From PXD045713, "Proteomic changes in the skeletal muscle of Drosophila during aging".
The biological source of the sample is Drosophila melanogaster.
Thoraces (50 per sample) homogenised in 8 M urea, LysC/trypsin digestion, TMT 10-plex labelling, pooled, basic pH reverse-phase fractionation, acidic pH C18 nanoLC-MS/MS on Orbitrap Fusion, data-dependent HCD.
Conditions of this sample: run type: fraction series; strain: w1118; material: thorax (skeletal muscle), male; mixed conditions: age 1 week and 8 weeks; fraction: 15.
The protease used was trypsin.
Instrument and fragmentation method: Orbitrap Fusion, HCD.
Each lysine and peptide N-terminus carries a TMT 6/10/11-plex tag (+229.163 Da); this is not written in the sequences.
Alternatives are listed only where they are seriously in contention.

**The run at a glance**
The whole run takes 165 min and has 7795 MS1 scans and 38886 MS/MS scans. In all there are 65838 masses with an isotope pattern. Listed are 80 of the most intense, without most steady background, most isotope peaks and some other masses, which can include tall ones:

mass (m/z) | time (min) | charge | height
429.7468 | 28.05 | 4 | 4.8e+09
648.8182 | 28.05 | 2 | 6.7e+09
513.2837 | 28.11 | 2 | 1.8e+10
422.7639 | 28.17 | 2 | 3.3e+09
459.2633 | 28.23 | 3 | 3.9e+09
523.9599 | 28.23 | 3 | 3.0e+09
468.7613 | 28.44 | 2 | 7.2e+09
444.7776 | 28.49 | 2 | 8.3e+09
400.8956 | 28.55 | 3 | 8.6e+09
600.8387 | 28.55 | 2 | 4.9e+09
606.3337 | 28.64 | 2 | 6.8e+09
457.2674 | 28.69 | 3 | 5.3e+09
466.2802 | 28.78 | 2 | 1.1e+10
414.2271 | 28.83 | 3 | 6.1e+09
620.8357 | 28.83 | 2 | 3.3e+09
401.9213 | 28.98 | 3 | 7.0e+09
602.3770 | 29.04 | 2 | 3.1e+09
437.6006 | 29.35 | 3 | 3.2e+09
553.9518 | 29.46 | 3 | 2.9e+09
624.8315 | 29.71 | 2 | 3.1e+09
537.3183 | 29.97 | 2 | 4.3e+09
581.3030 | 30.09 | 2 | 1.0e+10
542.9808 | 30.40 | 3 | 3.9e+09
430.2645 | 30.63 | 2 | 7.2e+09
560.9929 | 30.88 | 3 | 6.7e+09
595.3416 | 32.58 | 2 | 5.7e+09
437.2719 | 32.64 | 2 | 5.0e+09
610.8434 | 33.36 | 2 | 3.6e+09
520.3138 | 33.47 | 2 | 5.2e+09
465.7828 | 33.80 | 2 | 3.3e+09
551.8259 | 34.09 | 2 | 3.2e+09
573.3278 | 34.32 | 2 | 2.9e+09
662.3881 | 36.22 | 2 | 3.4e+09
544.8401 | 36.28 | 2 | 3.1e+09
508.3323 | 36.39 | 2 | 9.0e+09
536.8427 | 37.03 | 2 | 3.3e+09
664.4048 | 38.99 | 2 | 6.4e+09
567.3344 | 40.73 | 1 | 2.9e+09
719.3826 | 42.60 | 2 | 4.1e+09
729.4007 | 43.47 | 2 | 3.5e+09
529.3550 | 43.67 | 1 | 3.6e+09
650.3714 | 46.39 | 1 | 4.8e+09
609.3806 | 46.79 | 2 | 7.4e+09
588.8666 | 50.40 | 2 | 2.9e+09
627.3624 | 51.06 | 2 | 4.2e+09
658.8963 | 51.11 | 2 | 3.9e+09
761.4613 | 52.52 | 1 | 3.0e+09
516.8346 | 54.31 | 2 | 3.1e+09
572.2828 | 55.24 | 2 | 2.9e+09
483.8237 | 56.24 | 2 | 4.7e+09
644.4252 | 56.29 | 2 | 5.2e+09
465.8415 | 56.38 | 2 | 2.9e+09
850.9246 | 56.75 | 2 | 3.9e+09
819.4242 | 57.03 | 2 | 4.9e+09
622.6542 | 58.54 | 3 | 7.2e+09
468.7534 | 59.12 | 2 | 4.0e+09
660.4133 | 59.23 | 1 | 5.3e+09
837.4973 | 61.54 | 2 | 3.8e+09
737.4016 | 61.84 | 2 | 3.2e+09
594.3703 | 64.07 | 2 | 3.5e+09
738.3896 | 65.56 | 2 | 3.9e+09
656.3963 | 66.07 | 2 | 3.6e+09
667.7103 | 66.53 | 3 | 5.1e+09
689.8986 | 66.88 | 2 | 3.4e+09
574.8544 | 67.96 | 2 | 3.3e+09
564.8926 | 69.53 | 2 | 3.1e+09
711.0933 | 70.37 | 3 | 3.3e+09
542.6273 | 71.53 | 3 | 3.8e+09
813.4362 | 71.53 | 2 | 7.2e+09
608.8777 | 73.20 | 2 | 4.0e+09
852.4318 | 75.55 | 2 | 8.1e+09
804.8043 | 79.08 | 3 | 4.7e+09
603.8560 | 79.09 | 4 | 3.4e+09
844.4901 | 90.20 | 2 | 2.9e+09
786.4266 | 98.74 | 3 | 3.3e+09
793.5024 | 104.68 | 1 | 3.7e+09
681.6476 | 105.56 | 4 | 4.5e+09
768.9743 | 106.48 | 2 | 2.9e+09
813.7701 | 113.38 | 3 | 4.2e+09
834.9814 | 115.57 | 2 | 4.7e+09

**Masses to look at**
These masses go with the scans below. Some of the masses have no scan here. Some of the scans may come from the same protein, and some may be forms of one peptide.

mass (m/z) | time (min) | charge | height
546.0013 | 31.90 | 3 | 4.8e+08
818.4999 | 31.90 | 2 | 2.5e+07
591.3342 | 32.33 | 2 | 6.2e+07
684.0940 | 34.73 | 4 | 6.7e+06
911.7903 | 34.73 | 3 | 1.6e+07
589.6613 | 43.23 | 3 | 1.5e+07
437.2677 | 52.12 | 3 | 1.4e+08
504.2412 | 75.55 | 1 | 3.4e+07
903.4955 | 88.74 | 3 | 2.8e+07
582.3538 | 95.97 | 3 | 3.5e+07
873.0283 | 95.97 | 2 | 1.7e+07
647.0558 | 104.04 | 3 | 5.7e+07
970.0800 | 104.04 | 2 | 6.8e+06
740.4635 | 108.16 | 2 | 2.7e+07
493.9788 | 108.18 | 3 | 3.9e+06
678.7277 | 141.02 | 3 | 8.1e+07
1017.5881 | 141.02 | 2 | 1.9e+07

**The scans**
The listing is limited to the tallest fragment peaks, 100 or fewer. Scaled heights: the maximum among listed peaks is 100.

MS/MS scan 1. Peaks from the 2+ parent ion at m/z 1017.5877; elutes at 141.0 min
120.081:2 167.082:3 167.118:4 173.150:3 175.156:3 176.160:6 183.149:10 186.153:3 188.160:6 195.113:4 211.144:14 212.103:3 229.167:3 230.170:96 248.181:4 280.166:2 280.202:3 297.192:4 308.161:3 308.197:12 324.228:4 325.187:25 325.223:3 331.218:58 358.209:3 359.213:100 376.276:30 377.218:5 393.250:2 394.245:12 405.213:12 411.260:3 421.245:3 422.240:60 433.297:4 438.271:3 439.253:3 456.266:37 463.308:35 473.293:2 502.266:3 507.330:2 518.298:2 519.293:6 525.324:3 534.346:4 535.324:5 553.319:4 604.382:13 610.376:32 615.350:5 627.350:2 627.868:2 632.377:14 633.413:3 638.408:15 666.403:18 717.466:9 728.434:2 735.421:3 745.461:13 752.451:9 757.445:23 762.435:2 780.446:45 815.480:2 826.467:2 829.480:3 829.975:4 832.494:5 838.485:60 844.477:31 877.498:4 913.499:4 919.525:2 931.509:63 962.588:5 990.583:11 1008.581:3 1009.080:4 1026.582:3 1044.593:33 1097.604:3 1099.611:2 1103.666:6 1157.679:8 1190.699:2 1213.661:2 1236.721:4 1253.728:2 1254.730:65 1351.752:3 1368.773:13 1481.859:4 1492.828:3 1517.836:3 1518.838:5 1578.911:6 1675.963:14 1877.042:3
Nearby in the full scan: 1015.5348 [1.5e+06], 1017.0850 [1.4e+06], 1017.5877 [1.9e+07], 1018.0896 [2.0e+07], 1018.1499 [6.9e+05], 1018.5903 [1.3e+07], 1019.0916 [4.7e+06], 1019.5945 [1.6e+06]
Hits: {"EPPLNPLLSSFFSK": "very strong, 99%"}
Source protein: Fiery mountain, isoform D (fmt, M9PEH8)
Marked peaks:
359.213 b(1)
230.170 intact tag
1254.730 y(9)
931.509 y(6)
838.485 y(13)(2+)
422.240 int. PPLN
331.218 a(1)
780.446 b(5)
456.266 b(2)
463.308 y(2)
1044.593 y(7)
610.376 y(3)
844.477 y(5)
376.276 y(1)
325.187 int. PLN
757.445 y(4)
666.403 b(4)
638.408 a(4)
632.377 int. PPLNPL
1675.963 y(13)
211.144 int. PL
1368.773 y(10)
308.197 int. PPL
990.583 b(7)
183.149 int. PL-CO
752.451 a(5)
1157.679 y(8)
1103.666 b(8)
519.293 int. PPLNP
1578.911 y(12)
962.588 a(7)
535.324 int. PLNPL
167.118 int. PP-CO
195.113 int. PP
829.975 y(13)-NH3(2+)
1236.721 y(9)-H2O
913.499 y(6)-H2O
1009.080 precursor-NH3(2+)
324.228 int. PLL
553.319 b(3)
877.498 b(6)
1481.859 y(11)
525.324 a(3)
212.103 int. NP
411.260 int. PLLS
438.271 int. LNPL
1026.582 y(7)-H2O
829.480 y(13)-H2O(2+)
1008.581 precursor-H2O(2+)
1351.752 y(10)-NH3
1190.699 b(9)
120.081 imm. F
762.435 b(5)-H2O
627.868 y(9)(2+)
826.467 y(5)-H2O

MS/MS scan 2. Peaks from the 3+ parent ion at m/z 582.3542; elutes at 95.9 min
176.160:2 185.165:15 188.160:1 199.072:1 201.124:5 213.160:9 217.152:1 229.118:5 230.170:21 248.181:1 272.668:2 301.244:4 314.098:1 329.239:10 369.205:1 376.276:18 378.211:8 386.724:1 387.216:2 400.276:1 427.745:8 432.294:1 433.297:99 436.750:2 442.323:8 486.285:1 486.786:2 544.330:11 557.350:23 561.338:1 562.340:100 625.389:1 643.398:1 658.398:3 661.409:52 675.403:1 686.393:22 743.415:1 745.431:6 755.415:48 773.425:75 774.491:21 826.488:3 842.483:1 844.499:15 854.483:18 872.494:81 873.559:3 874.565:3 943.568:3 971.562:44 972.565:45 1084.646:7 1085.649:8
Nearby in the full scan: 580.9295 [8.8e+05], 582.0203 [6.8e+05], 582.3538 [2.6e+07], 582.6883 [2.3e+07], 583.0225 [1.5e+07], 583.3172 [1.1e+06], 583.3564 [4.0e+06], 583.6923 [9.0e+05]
Hits: {"VLDESVVLVEGK": "very strong, 99%"}
Source protein: Heat shock protein 22 (Hsp22, P02515)
Marked peaks:
562.340 y(3)
433.297 y(2)
872.494 b(6)
773.425 b(5)
661.409 y(4)
755.415 b(5)-H2O
972.565 b(7) M+1
971.562 b(7)
557.350 b(3)
686.393 b(4)
230.170 intact tag
774.491 y(5)
376.276 y(1)
854.483 b(6)-H2O
185.165 int. VL-CO
844.499 a(6)
544.330 y(3)-H2O
329.239 b(1)
213.160 int. VL
1085.649 b(8) M+1
442.323 b(2)
1084.646 b(8)
745.431 a(5)
201.124 int. LD-CO
229.118 int. LD
301.244 a(1)
658.398 a(4)
943.568 a(7)
873.559 y(6)
272.668 y(3)-H2O(2+)
643.398 y(4)-H2O
217.152 y(2)(2+)

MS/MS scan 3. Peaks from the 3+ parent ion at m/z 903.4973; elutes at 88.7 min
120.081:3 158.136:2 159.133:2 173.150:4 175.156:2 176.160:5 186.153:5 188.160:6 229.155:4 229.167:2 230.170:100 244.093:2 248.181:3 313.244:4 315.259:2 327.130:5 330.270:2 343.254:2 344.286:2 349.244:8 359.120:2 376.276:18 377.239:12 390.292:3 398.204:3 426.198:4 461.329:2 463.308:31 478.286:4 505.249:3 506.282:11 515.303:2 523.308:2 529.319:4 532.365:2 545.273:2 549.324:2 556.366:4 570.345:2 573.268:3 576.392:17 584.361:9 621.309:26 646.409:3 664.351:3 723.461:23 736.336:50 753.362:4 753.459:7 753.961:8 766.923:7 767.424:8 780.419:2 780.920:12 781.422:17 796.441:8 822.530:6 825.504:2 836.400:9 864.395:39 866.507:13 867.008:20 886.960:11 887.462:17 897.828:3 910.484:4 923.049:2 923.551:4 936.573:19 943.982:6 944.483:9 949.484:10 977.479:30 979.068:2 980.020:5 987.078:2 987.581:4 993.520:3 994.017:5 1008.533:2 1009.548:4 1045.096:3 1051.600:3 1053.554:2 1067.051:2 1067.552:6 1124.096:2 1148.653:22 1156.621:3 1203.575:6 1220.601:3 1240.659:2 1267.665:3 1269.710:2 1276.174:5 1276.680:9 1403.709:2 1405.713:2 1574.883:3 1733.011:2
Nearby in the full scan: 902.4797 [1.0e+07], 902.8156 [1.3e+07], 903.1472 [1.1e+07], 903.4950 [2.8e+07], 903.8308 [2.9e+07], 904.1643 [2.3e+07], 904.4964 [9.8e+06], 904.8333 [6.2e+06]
Hits: {"FEDDQLPEKPDNVFISK": "very strong, 99%"}
Source protein: UDP-glycosyltransferase (Ugt35A1, Q9XYN4)
Marked peaks:
230.170 intact tag
736.336 b(4)
864.395 b(5)
463.308 y(2)
977.479 b(6)
621.309 b(3)
723.461 y(4)
1148.653 y(8)
867.008 y(11)(2+) M+1
936.573 y(6)
376.276 y(1)
781.422 b(9)(2+) M+1
576.392 y(3)
887.462 b(11)(2+) M+1
866.507 y(11)(2+)
780.920 b(9)(2+)
377.239 b(1)
506.282 b(2)
886.960 b(11)(2+)
949.484 a(6)
944.483 b(12)(2+) M+1
836.400 a(5)
584.361 int. PEK
349.244 a(1)
753.961 y(9)(2+) M+1
796.441 int. PEKPD
753.459 y(9)(2+)
943.982 b(12)(2+)
822.530 y(5)
1203.575 b(8)
994.017 b(13)(2+) M+1
327.130 int. PDN
478.286 a(2)
426.198 int. PDNV
923.551 y(12)(2+) M+1
987.581 y(13)(2+) M+1
910.484 int. PEKPDN
993.520 b(13)(2+)
897.828 precursor-NH3(3+)
120.081 imm. F
1051.600 y(7)
573.268 int. PDNVF
570.345 int. KPD
1067.051 b(14)(2+)
923.049 y(12)(2+)
244.093 int. DQ
987.078 y(13)(2+)
359.120 int. DDQ

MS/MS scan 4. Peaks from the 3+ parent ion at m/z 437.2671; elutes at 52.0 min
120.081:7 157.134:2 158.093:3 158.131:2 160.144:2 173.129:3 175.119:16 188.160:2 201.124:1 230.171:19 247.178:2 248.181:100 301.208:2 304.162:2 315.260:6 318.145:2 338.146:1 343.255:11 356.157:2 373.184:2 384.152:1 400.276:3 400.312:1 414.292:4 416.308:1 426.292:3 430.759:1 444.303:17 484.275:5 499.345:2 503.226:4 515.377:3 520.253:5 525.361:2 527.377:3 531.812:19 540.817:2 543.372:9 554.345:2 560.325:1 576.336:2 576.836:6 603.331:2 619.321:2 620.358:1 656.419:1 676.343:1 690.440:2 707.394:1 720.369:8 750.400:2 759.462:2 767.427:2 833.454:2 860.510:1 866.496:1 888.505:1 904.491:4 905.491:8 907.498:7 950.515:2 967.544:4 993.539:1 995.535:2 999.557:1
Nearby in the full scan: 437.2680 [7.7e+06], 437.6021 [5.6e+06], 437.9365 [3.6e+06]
Hits: {"LTVDALRHR": "very weak, 35%"}
Source protein: Serine/threonine-protein kinase Smg1 (nonC, Q70PP2), if the peptide is right
Marked peaks:
230.171 intact tag
444.303 b(2)
175.119 y(1)
343.255 b(1)
543.372 b(3)
315.260 a(1)
484.275 y(8)(2+)
967.544 y(8)
158.093 y(1)-NH3
426.292 b(2)-H2O
515.377 a(3)
750.400 y(6)-NH3
767.427 y(6)
525.361 b(3)-H2O
950.515 y(8)-NH3
866.496 y(7)
416.308 a(2)

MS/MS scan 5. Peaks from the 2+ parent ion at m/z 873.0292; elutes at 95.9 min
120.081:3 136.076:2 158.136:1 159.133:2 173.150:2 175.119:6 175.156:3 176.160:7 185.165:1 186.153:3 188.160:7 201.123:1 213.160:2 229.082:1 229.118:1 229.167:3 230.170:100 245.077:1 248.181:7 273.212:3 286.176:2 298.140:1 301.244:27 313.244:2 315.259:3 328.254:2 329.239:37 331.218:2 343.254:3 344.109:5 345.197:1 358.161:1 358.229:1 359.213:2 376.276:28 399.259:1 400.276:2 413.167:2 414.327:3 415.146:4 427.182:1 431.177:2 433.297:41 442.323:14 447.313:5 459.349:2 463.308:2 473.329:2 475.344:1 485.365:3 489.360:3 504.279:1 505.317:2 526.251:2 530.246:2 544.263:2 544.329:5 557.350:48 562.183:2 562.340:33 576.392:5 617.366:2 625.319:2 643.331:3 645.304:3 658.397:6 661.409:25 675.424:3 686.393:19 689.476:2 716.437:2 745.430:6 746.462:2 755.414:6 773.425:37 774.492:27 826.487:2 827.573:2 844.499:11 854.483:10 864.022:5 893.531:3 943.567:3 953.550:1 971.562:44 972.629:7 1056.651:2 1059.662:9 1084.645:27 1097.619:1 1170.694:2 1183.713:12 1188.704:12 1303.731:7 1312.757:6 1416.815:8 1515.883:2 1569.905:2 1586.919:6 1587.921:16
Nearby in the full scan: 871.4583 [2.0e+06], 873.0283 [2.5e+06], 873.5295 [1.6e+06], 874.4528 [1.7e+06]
Same neutral mass as scan 2, at another charge and at about the same time. Recurring here: scan 2's b(5), b(7), b(8), y(1), y(2), y(3), y(4) and y(5).
Hits: {"VLDESVVLVEGK": "very strong, 99%"}
Source protein: Heat shock protein 22 (Hsp22, P02515)
Marked peaks:
230.170 intact tag
557.350 b(3)
971.562 b(7)
433.297 y(2)
773.425 b(5)
329.239 b(1)
562.340 y(3)
376.276 y(1)
1084.645 b(8)
774.492 y(5)
301.244 a(1)
661.409 y(4)
686.393 b(4)
442.323 b(2)
1183.713 b(9)
1188.704 y(9)
854.483 b(6)-H2O
1059.662 y(8)
1416.815 y(11)
972.629 y(7)
1303.731 y(10)
1312.757 b(10)
745.430 a(5)
755.414 b(5)-H2O
658.397 a(4)
864.022 precursor-H2O(2+)
544.329 y(3)-H2O
414.327 a(2)
943.567 a(7)
1170.694 y(9)-H2O
1056.651 a(8)
213.160 int. VL
286.176 int. SVV
431.177 int. DESV
953.550 b(7)-H2O
358.161 int. LDE
201.123 int. LD-CO
245.077 int. DE
229.118 int. LD
185.165 int. VL-CO
399.259 int. SVVL

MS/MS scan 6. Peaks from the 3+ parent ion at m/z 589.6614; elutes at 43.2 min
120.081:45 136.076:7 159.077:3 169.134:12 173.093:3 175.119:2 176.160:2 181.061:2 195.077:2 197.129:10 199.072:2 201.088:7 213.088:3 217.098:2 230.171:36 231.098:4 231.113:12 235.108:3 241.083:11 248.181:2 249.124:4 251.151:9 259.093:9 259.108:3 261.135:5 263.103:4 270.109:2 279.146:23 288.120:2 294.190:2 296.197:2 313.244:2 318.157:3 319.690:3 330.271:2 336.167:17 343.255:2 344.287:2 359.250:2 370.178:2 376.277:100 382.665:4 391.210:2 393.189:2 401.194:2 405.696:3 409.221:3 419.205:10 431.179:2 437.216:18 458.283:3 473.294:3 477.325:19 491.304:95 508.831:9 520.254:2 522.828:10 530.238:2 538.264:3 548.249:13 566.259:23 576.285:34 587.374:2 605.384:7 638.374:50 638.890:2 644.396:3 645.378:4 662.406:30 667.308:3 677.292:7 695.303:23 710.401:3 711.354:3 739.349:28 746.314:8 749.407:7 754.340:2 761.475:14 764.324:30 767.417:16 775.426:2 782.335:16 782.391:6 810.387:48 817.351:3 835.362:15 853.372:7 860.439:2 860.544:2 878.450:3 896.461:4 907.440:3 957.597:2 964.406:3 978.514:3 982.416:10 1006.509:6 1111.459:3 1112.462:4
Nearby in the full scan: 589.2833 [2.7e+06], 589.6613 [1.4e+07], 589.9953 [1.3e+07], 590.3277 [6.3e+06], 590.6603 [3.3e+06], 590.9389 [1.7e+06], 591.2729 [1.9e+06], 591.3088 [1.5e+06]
Hits: {"SSGDYAPVVGQTK": "very strong, 99%"}
Source protein: Uncharacterized protein CG43427 (CG43427, Q0KIC3)
Marked peaks:
376.277 y(1)
810.387 b(6)
230.171 intact tag
576.285 b(4)
662.406 y(4)
739.349 b(5)
477.325 y(2)
761.475 y(5)
136.076 imm. Y
605.384 y(3)
782.391 a(6)
1006.509 b(8)
645.378 y(4)-NH3
711.354 a(5)
907.440 b(7)
644.396 y(4)-H2O
978.514 a(8)
294.190 y(3)-H2O(2+)
957.597 y(7)
296.197 int. PVV
860.544 y(6)
359.250 y(1)-NH3
587.374 y(3)-H2O

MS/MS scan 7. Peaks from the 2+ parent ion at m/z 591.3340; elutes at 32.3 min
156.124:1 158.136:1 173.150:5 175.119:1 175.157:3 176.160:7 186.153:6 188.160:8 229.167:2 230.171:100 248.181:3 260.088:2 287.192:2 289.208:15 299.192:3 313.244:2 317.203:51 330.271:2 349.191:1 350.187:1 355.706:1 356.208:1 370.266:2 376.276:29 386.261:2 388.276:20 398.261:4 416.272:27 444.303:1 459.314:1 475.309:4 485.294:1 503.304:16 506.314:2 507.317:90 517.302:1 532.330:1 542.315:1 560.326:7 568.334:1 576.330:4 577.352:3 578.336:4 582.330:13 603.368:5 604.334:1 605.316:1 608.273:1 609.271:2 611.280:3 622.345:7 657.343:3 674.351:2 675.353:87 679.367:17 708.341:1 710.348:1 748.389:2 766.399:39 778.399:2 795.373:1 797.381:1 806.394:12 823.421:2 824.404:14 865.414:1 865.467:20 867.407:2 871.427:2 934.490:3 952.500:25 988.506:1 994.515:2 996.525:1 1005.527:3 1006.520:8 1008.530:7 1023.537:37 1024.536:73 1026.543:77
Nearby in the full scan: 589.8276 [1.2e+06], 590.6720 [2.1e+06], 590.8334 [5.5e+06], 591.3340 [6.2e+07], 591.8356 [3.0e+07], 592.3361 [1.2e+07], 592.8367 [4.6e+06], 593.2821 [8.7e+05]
Hits: {"SVSGDMK": "very strong, 99%"}
Source protein: Transmembrane GTPase Marf (Marf, Q7YU24)
Marked peaks:
230.171 intact tag
507.317 y(2)
675.353 b(5)
317.203 b(1)
766.399 y(5)
376.276 y(1)
416.272 b(2)
865.467 y(6)
388.276 a(2)
679.367 y(4)
503.304 b(3)
289.208 a(1)
582.330 precursor-H2O(2+)
806.394 b(6)
560.326 b(4)
622.345 y(3)
398.261 b(2)-H2O
475.309 a(3)
657.343 b(5)-H2O
778.399 a(6)
748.389 y(5)-H2O
260.088 int. SGD
604.334 y(3)-H2O
485.294 b(3)-H2O
532.330 a(4)
605.316 y(3)-NH3
542.315 b(4)-H2O

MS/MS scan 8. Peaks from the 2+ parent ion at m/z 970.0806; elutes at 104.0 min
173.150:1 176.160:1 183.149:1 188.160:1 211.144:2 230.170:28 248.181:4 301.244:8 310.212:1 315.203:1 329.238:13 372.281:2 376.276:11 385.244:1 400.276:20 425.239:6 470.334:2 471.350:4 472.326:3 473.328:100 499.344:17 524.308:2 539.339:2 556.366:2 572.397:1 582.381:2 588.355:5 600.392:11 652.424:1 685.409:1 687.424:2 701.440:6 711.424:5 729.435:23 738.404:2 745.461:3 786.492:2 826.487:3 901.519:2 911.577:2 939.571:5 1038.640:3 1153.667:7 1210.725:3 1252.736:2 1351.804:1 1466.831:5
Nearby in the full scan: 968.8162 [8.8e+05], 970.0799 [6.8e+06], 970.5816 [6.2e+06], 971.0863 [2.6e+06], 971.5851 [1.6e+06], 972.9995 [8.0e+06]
Hits: {"VAVTEPLVDVVDPK": "very strong, 99%"}
Source protein: type I protein arginine methyltransferase (CG6554, C0MJ37)
Marked peaks:
473.328 y(2)
230.170 intact tag
729.435 b(5)
400.276 b(2)
499.344 b(3)
329.238 b(1)
600.392 b(4)
376.276 y(1)
301.244 a(1)
1153.667 b(9)
701.440 a(5)
425.239 int. PLVD
939.571 b(7)
1466.831 b(12)
711.424 b(5)-H2O
588.355 y(3)
471.350 a(3)
826.487 b(6)
1210.725 y(9)
1038.640 b(8)
372.281 a(2)
786.492 y(5)
524.308 int. PLVDV
211.144 int. PL
582.381 b(4)-H2O
1252.736 b(10)
687.424 y(4)
901.519 y(6)
911.577 a(7)
183.149 int. PL-CO
310.212 int. PLV
572.397 a(4)
1351.804 b(11)

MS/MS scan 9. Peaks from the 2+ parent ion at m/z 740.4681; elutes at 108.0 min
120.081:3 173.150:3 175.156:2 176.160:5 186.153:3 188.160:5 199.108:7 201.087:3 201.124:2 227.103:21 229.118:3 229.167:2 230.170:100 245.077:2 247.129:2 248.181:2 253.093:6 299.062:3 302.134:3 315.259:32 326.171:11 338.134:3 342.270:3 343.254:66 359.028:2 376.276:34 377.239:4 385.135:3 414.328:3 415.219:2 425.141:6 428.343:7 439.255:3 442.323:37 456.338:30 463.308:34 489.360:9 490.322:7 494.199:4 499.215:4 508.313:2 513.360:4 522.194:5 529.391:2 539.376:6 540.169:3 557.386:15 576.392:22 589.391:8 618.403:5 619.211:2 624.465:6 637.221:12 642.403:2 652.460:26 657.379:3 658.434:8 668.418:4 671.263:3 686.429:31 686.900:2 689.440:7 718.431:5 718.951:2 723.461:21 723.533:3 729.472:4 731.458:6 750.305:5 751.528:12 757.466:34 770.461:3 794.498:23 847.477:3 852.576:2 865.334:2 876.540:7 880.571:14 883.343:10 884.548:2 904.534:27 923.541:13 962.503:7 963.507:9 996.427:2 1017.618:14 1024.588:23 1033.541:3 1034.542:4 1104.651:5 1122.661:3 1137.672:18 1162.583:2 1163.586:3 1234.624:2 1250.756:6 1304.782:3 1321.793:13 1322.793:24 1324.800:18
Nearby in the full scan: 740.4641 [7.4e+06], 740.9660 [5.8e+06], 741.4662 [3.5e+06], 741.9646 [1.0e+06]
Hits: {"LLTEAFLSK": "strong, 90%"}
Source protein: Alpha-methylacyl-CoA racemase, isoform A (Amacr, Q9VIK0)
Marked peaks:
230.170 intact tag
343.254 b(1)
376.276 y(1)
757.466 b(5)
463.308 y(2)
315.259 a(1)
686.429 b(4)
456.338 b(2)
904.534 b(6)
1024.588 y(7)
794.498 y(5)
576.392 y(3)
723.461 y(4)
1137.672 y(8)
557.386 b(3)
1017.618 b(7)
923.541 y(6)
658.434 a(4)
876.540 a(6)
428.343 a(2)
539.376 b(3)-H2O
731.458 precursor-H2O(2+)
1104.651 b(8)
729.472 a(5)
668.418 b(4)-H2O
201.087 int. EA
120.081 imm. F
302.134 int. TEA
529.391 a(3)
415.219 int. LTEA
201.124 int. LS

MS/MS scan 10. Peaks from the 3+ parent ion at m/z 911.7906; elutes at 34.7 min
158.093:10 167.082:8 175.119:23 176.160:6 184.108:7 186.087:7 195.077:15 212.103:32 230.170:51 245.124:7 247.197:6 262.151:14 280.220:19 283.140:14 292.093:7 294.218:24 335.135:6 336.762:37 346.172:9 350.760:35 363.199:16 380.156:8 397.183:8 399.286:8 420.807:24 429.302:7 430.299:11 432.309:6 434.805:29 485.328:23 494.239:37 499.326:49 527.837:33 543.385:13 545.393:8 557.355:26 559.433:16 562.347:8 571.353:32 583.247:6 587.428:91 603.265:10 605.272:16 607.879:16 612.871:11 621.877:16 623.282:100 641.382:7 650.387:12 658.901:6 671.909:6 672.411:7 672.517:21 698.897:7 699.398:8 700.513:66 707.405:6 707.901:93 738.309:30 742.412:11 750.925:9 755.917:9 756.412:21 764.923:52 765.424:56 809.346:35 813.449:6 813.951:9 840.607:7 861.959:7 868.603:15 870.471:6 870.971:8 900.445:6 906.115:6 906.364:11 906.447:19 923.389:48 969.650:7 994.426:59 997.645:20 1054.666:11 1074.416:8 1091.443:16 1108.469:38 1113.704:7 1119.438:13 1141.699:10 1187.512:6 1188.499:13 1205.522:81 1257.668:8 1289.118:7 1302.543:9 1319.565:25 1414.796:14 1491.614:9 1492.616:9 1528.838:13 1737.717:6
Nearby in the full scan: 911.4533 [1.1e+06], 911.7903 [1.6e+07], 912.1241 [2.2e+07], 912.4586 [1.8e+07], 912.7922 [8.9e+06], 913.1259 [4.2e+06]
Hits: {"KLPAEGSTGDNPNANADEMTSR": "very strong, 99%"}
Source protein: type I protein arginine methyltransferase (CG6554, C0MJ37)
Marked peaks:
623.282 y(5)
707.901 b(10)(2+)
587.428 b(1)
1205.522 y(11)
700.513 b(2)
994.426 y(9)
765.424 b(11)(2+) M+1
764.923 b(11)(2+)
230.170 intact tag
499.326 b(5)(2+)
923.389 y(8)
1108.469 y(10)
494.239 y(4)
809.346 y(7)
350.760 b(2)(2+)
527.837 b(6)(2+)
212.103 int. NP
571.353 b(7)(2+)
738.309 y(6)
434.805 b(4)(2+)
1319.565 y(12)
294.218 b(1)(2+)
175.119 y(1)
756.412 b(11)-NH3(2+)
672.517 a(2)
997.645 b(5)
1091.443 y(10)-NH3
559.433 a(1)
621.877 b(8)(2+)
605.272 y(5)-H2O
363.199 y(3)
868.603 b(4)
1414.796 b(10)
262.151 y(2)
283.140 int. PNA
1188.499 y(11)-NH3
1528.838 b(11)
650.387 b(9)(2+)
1054.666 b(6)
906.364 y(8)-NH3
612.871 b(8)-H2O(2+)
158.093 y(1)-NH3
1141.699 b(7)
603.265 y(11)(2+)
1302.543 y(12)-NH3
1492.616 y(14) M+1
346.172 y(3)-NH3
813.951 b(12)(2+) M+1
1491.614 y(14)
755.917 b(11)-H2O(2+)
870.971 b(13)(2+) M+1
399.286 b(3)(2+)
397.183 int. NPNA
562.347 b(7)-H2O(2+)
699.398 b(10)-H2O(2+) M+1
698.897 b(10)-H2O(2+)
245.124 y(2)-NH3
641.382 b(9)-H2O(2+)
969.650 a(5)
1113.704 a(7)
186.087 int. NA
861.959 b(13)-NH3(2+)
840.607 a(4)
184.108 int. NP-CO
583.247 int. PNANAD
870.471 b(13)(2+)
813.449 b(12)(2+)
1187.512 y(11)-H2O
906.115 precursor-NH3(3+)

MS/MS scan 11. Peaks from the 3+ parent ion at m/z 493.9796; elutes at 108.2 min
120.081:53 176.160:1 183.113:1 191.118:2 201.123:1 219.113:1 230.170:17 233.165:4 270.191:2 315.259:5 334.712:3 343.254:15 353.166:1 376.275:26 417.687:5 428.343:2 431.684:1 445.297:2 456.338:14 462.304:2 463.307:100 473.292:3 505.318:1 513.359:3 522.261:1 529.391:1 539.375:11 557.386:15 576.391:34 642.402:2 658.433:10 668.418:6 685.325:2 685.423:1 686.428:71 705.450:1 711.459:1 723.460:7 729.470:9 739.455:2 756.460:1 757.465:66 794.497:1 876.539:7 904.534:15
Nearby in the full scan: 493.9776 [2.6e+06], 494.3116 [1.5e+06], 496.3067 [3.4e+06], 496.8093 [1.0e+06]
The same neutral mass as scan 9, at another charge and at about the same time. Shared peaks include scan 9's b(4), b(5), b(6), y(1), y(2), y(3), y(4) and y(5).
Hits: {"LLTEAFLSK": "very strong, 99%"}
Source protein: Alpha-methylacyl-CoA racemase, isoform A (Amacr, Q9VIK0)
Marked peaks:
463.307 y(2)
686.428 b(4)
757.465 b(5)
120.081 imm. F
576.391 y(3)
376.275 y(1)
230.170 intact tag
557.386 b(3)
343.254 b(1)
904.534 b(6)
456.338 b(2)
539.375 b(3)-H2O
658.433 a(4)
729.470 a(5)
876.539 a(6)
723.460 y(4)
668.418 b(4)-H2O
315.259 a(1)
191.118 int. AF-CO
445.297 y(2)-H2O
428.343 a(2)
739.455 b(5)-H2O
794.497 y(5)
529.391 a(3)
201.123 int. LS
183.113 int. LS-H2O
219.113 int. AF
705.450 y(4)-H2O

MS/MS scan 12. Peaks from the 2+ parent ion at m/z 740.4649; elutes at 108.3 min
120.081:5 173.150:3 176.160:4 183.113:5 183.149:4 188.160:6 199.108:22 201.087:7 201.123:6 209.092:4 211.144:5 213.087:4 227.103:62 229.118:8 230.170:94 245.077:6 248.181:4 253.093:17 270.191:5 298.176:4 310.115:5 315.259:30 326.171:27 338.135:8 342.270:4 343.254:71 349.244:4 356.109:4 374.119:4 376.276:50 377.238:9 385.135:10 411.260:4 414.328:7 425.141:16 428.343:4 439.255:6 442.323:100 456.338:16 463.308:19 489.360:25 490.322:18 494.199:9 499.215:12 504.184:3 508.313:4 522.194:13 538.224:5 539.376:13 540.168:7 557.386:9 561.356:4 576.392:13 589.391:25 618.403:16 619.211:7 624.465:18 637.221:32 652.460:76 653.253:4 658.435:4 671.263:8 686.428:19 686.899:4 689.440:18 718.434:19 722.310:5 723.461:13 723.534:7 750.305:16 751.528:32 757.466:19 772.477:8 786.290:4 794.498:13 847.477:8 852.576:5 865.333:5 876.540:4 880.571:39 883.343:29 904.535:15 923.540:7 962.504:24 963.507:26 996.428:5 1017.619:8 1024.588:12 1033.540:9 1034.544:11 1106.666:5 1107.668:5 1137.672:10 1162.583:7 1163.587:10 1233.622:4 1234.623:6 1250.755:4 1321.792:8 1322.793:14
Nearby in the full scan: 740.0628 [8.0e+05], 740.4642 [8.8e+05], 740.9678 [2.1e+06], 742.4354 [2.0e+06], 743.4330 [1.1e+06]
Same neutral mass as scan 11, at another charge and at about the same time. Shared peaks include scan 11's b(4), b(5), b(6), y(1), y(2), y(3), y(4) and y(5).
Hits: {"LLTEAFLSK": "very strong, 99%"}
Source protein: Alpha-methylacyl-CoA racemase, isoform A (Amacr, Q9VIK0)
Marked peaks:
230.170 intact tag
343.254 b(1)
376.276 y(1)
315.259 a(1)
463.308 y(2)
686.428 b(4)
757.466 b(5)
456.338 b(2)
904.535 b(6)
794.498 y(5)
723.461 y(4)
576.392 y(3)
539.376 b(3)-H2O
1024.588 y(7)
1137.672 y(8)
557.386 b(3)
1017.619 b(7)
923.540 y(6)
120.081 imm. F
428.343 a(2)
876.540 a(6)
658.435 a(4)

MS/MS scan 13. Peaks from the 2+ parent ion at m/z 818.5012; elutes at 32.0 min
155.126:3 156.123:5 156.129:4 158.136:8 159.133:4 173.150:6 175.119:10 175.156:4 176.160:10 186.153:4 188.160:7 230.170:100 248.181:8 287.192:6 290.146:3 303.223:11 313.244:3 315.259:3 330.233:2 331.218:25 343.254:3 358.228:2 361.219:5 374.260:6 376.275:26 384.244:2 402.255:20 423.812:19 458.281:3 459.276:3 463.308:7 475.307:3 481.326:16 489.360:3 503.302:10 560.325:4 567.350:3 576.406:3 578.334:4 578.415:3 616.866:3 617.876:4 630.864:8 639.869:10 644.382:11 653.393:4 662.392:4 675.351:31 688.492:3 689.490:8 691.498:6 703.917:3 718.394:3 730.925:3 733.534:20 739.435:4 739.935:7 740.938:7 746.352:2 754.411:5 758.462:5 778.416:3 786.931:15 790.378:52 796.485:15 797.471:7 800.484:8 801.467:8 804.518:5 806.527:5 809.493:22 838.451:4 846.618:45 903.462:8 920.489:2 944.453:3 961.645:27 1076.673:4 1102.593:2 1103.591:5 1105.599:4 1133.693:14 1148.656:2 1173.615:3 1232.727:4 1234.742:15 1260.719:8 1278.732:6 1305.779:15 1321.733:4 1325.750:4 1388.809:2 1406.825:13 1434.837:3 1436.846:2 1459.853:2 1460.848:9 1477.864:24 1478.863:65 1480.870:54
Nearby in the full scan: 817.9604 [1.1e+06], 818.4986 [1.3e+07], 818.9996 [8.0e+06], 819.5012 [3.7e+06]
Hits: {"TATGDDIKK": "very strong, 99%"}
Source protein: DnaJ homolog subfamily C member 5 homolog (Csp, Q03751)
Marked peaks:
230.170 intact tag
790.378 b(6)
846.618 y(3)
675.351 b(5)
961.645 y(4)
376.275 y(1)
331.218 b(1)
809.493 precursor-H2O(2+)
402.255 b(2)
733.534 y(2)
481.326 y(4)(2+)
1305.779 y(8)
1234.742 y(7)
1133.693 y(6)
303.223 a(1)
644.382 y(8)-H2O(2+)
503.302 b(3)
903.462 b(7)
630.864 b(8)(2+)
1260.719 b(8)
374.260 a(2)
653.393 y(8)(2+)
1076.673 y(5)
617.876 y(7)(2+)
1232.727 a(8)
560.325 b(4)
475.307 a(3)
567.350 y(6)(2+)
384.244 b(2)-H2O

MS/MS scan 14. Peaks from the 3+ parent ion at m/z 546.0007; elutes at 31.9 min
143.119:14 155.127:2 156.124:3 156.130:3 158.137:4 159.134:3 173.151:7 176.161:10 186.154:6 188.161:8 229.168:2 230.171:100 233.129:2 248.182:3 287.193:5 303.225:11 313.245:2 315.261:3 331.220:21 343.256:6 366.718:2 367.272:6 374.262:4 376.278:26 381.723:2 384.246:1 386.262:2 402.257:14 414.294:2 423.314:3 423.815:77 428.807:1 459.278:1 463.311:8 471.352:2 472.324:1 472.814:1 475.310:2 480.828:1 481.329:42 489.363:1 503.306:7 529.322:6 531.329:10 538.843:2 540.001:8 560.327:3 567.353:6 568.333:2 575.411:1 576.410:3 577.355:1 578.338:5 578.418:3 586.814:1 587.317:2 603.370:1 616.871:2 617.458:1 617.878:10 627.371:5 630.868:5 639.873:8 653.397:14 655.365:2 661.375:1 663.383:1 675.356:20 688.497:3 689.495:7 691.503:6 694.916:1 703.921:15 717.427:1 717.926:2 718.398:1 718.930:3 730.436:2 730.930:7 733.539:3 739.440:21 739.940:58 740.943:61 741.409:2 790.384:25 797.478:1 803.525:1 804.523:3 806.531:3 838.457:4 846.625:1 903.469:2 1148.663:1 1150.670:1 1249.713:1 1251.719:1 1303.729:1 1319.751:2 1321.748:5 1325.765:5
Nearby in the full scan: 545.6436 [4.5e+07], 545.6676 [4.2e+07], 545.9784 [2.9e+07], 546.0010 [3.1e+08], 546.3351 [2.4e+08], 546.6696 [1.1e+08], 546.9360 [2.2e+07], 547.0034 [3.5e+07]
The same neutral mass as scan 13, at another charge and at about the same time. Shared peaks include that scan's b(8)(2+), y(1), y(2), y(3), y(4)(2+), y(6)(2+), y(7)(2+) and y(8)(2+).
Hits: {"TATGDDIKK": "very strong, 99%"}
Source protein: DnaJ homolog subfamily C member 5 homolog (Csp, Q03751)
Marked peaks:
230.171 intact tag
423.815 y(3)(2+)
481.329 y(4)(2+)
376.278 y(1)
790.384 b(6)
331.220 b(1)
675.356 b(5)
402.257 b(2)
653.397 y(8)(2+)
303.225 a(1)
617.878 y(7)(2+)
540.001 precursor-H2O(3+)
503.306 b(3)
567.353 y(6)(2+)
367.272 y(2)(2+)
630.868 b(8)(2+)
374.262 a(2)
560.327 b(4)
733.539 y(2)
538.843 y(5)(2+)
903.469 b(7)
475.310 a(3)
384.246 b(2)-H2O
846.625 y(3)
472.814 y(4)-NH3(2+)
472.324 y(4)-H2O(2+)

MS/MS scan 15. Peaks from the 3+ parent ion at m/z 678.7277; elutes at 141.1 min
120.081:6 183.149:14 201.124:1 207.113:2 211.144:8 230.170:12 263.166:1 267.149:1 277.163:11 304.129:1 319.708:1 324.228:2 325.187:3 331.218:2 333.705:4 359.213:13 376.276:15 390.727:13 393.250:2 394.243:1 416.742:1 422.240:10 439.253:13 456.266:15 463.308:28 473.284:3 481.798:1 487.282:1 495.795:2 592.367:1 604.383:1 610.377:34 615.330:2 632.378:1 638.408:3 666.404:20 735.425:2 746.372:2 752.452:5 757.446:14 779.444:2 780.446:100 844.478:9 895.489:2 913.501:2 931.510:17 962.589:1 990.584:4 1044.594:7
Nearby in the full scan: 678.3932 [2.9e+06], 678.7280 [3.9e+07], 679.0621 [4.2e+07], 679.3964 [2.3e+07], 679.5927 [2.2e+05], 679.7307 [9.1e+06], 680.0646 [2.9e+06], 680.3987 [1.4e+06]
Same neutral mass as scan 1, at another charge and at about the same time. Shared peaks include that scan's b(7), y(1), y(2), y(3), y(4), y(5), y(6) and y(7).
Hits: {"EPPLNPLLSSFFSK": "very strong, 99%"}
Source protein: Fiery mountain, isoform D (fmt, M9PEH8)
Marked peaks:
780.446 b(5)
610.377 y(3)
463.308 y(2)
666.404 b(4)
931.510 y(6)
456.266 b(2)
376.276 y(1)
183.149 int. PL-CO
757.446 y(4)
359.213 b(1)
230.170 intact tag
422.240 int. PPLN
844.478 y(5)
211.144 int. PL
1044.594 y(7)
120.081 imm. F
752.452 a(5)
990.584 b(7)
638.408 a(4)
325.187 int. PLN
324.228 int. PLL
913.501 y(6)-H2O
331.218 a(1)
962.589 a(7)
592.367 y(3)-H2O
201.124 int. LS
632.378 int. PPLNPL

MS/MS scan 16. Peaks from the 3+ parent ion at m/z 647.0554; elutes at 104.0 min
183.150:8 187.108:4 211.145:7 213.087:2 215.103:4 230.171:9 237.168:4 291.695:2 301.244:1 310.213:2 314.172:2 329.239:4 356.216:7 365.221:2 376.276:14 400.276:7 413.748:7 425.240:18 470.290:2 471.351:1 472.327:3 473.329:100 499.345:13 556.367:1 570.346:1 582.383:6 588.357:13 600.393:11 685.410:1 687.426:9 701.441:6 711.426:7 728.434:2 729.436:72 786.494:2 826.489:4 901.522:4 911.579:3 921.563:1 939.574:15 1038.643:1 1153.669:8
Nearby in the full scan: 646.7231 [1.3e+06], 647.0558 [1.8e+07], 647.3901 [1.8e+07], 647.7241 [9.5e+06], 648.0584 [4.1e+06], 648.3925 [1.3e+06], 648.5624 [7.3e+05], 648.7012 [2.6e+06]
The same neutral mass as scan 8, in a different charge state and at about the same time. Shared peaks include scan 8's b(8), b(9), y(1), y(2), y(3), y(4), y(5) and y(6).
Hits: {"VAVTEPLVDVVDPK": "very strong, 99%"}
Source protein: type I protein arginine methyltransferase (CG6554, C0MJ37)
Marked peaks:
473.329 y(2)
729.436 b(5)
425.240 int. PLVD
939.574 b(7)
376.276 y(1)
499.345 b(3)
588.357 y(3)
600.393 b(4)
230.171 intact tag
687.426 y(4)
1153.669 b(9)
183.150 int. PL-CO
711.426 b(5)-H2O
211.145 int. PL
400.276 b(2)
582.383 b(4)-H2O
701.441 a(5)
237.168 y(2)(2+)
215.103 int. VD
187.108 int. VD-CO
901.522 y(6)
329.239 b(1)
826.489 b(6)
911.579 a(7)
310.213 int. PLV
314.172 int. VDV
786.494 y(5)
213.087 int. DP
1038.643 b(8)
570.346 y(3)-H2O
301.244 a(1)
921.563 b(7)-H2O
471.351 a(3)

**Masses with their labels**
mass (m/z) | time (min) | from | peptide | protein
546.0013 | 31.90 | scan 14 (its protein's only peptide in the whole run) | TATGDDIKK | Csp (rests on one peptide)
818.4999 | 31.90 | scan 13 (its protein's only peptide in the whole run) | TATGDDIKK | Csp (rests on one peptide)
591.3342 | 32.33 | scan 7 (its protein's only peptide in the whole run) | SVSGDMK | Marf (rests on one peptide)
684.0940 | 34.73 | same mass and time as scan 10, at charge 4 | KLPAEGSTGDNPNANADEMTSR | type I protein arginine methyltransferase (C0MJ37)
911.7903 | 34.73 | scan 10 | KLPAEGSTGDNPNANADEMTSR | type I protein arginine methyltransferase (C0MJ37)
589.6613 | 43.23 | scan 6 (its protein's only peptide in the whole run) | SSGDYAPVVGQTK | CG43427 (rests on one peptide)
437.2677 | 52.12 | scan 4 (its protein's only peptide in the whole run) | LTVDALRHR (only a guess) | nonC, if the peptide is right (rests on one peptide)
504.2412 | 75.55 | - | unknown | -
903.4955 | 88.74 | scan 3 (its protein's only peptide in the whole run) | FEDDQLPEKPDNVFISK | Ugt35A1 (rests on one peptide)
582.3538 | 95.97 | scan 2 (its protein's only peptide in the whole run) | VLDESVVLVEGK | Hsp22 (rests on one peptide)
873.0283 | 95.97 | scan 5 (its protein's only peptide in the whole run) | VLDESVVLVEGK | Hsp22 (rests on one peptide)
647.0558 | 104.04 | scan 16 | VAVTEPLVDVVDPK | type I protein arginine methyltransferase (C0MJ37)
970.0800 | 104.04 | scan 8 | VAVTEPLVDVVDPK | type I protein arginine methyltransferase (C0MJ37)
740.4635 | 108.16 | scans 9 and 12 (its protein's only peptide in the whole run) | LLTEAFLSK | Amacr (rests on one peptide)
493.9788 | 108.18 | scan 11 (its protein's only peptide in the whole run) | LLTEAFLSK | Amacr (rests on one peptide)
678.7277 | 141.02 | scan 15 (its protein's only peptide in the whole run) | EPPLNPLLSSFFSK | fmt (rests on one peptide)
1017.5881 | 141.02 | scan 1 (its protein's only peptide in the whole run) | EPPLNPLLSSFFSK | fmt (rests on one peptide)

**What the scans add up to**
- Scans 8, 10 and 16: 2 peptides of type I protein arginine methyltransferase (CG6554, C0MJ37). These scans cover residues 32-53 and 235-248 of its 376 residues.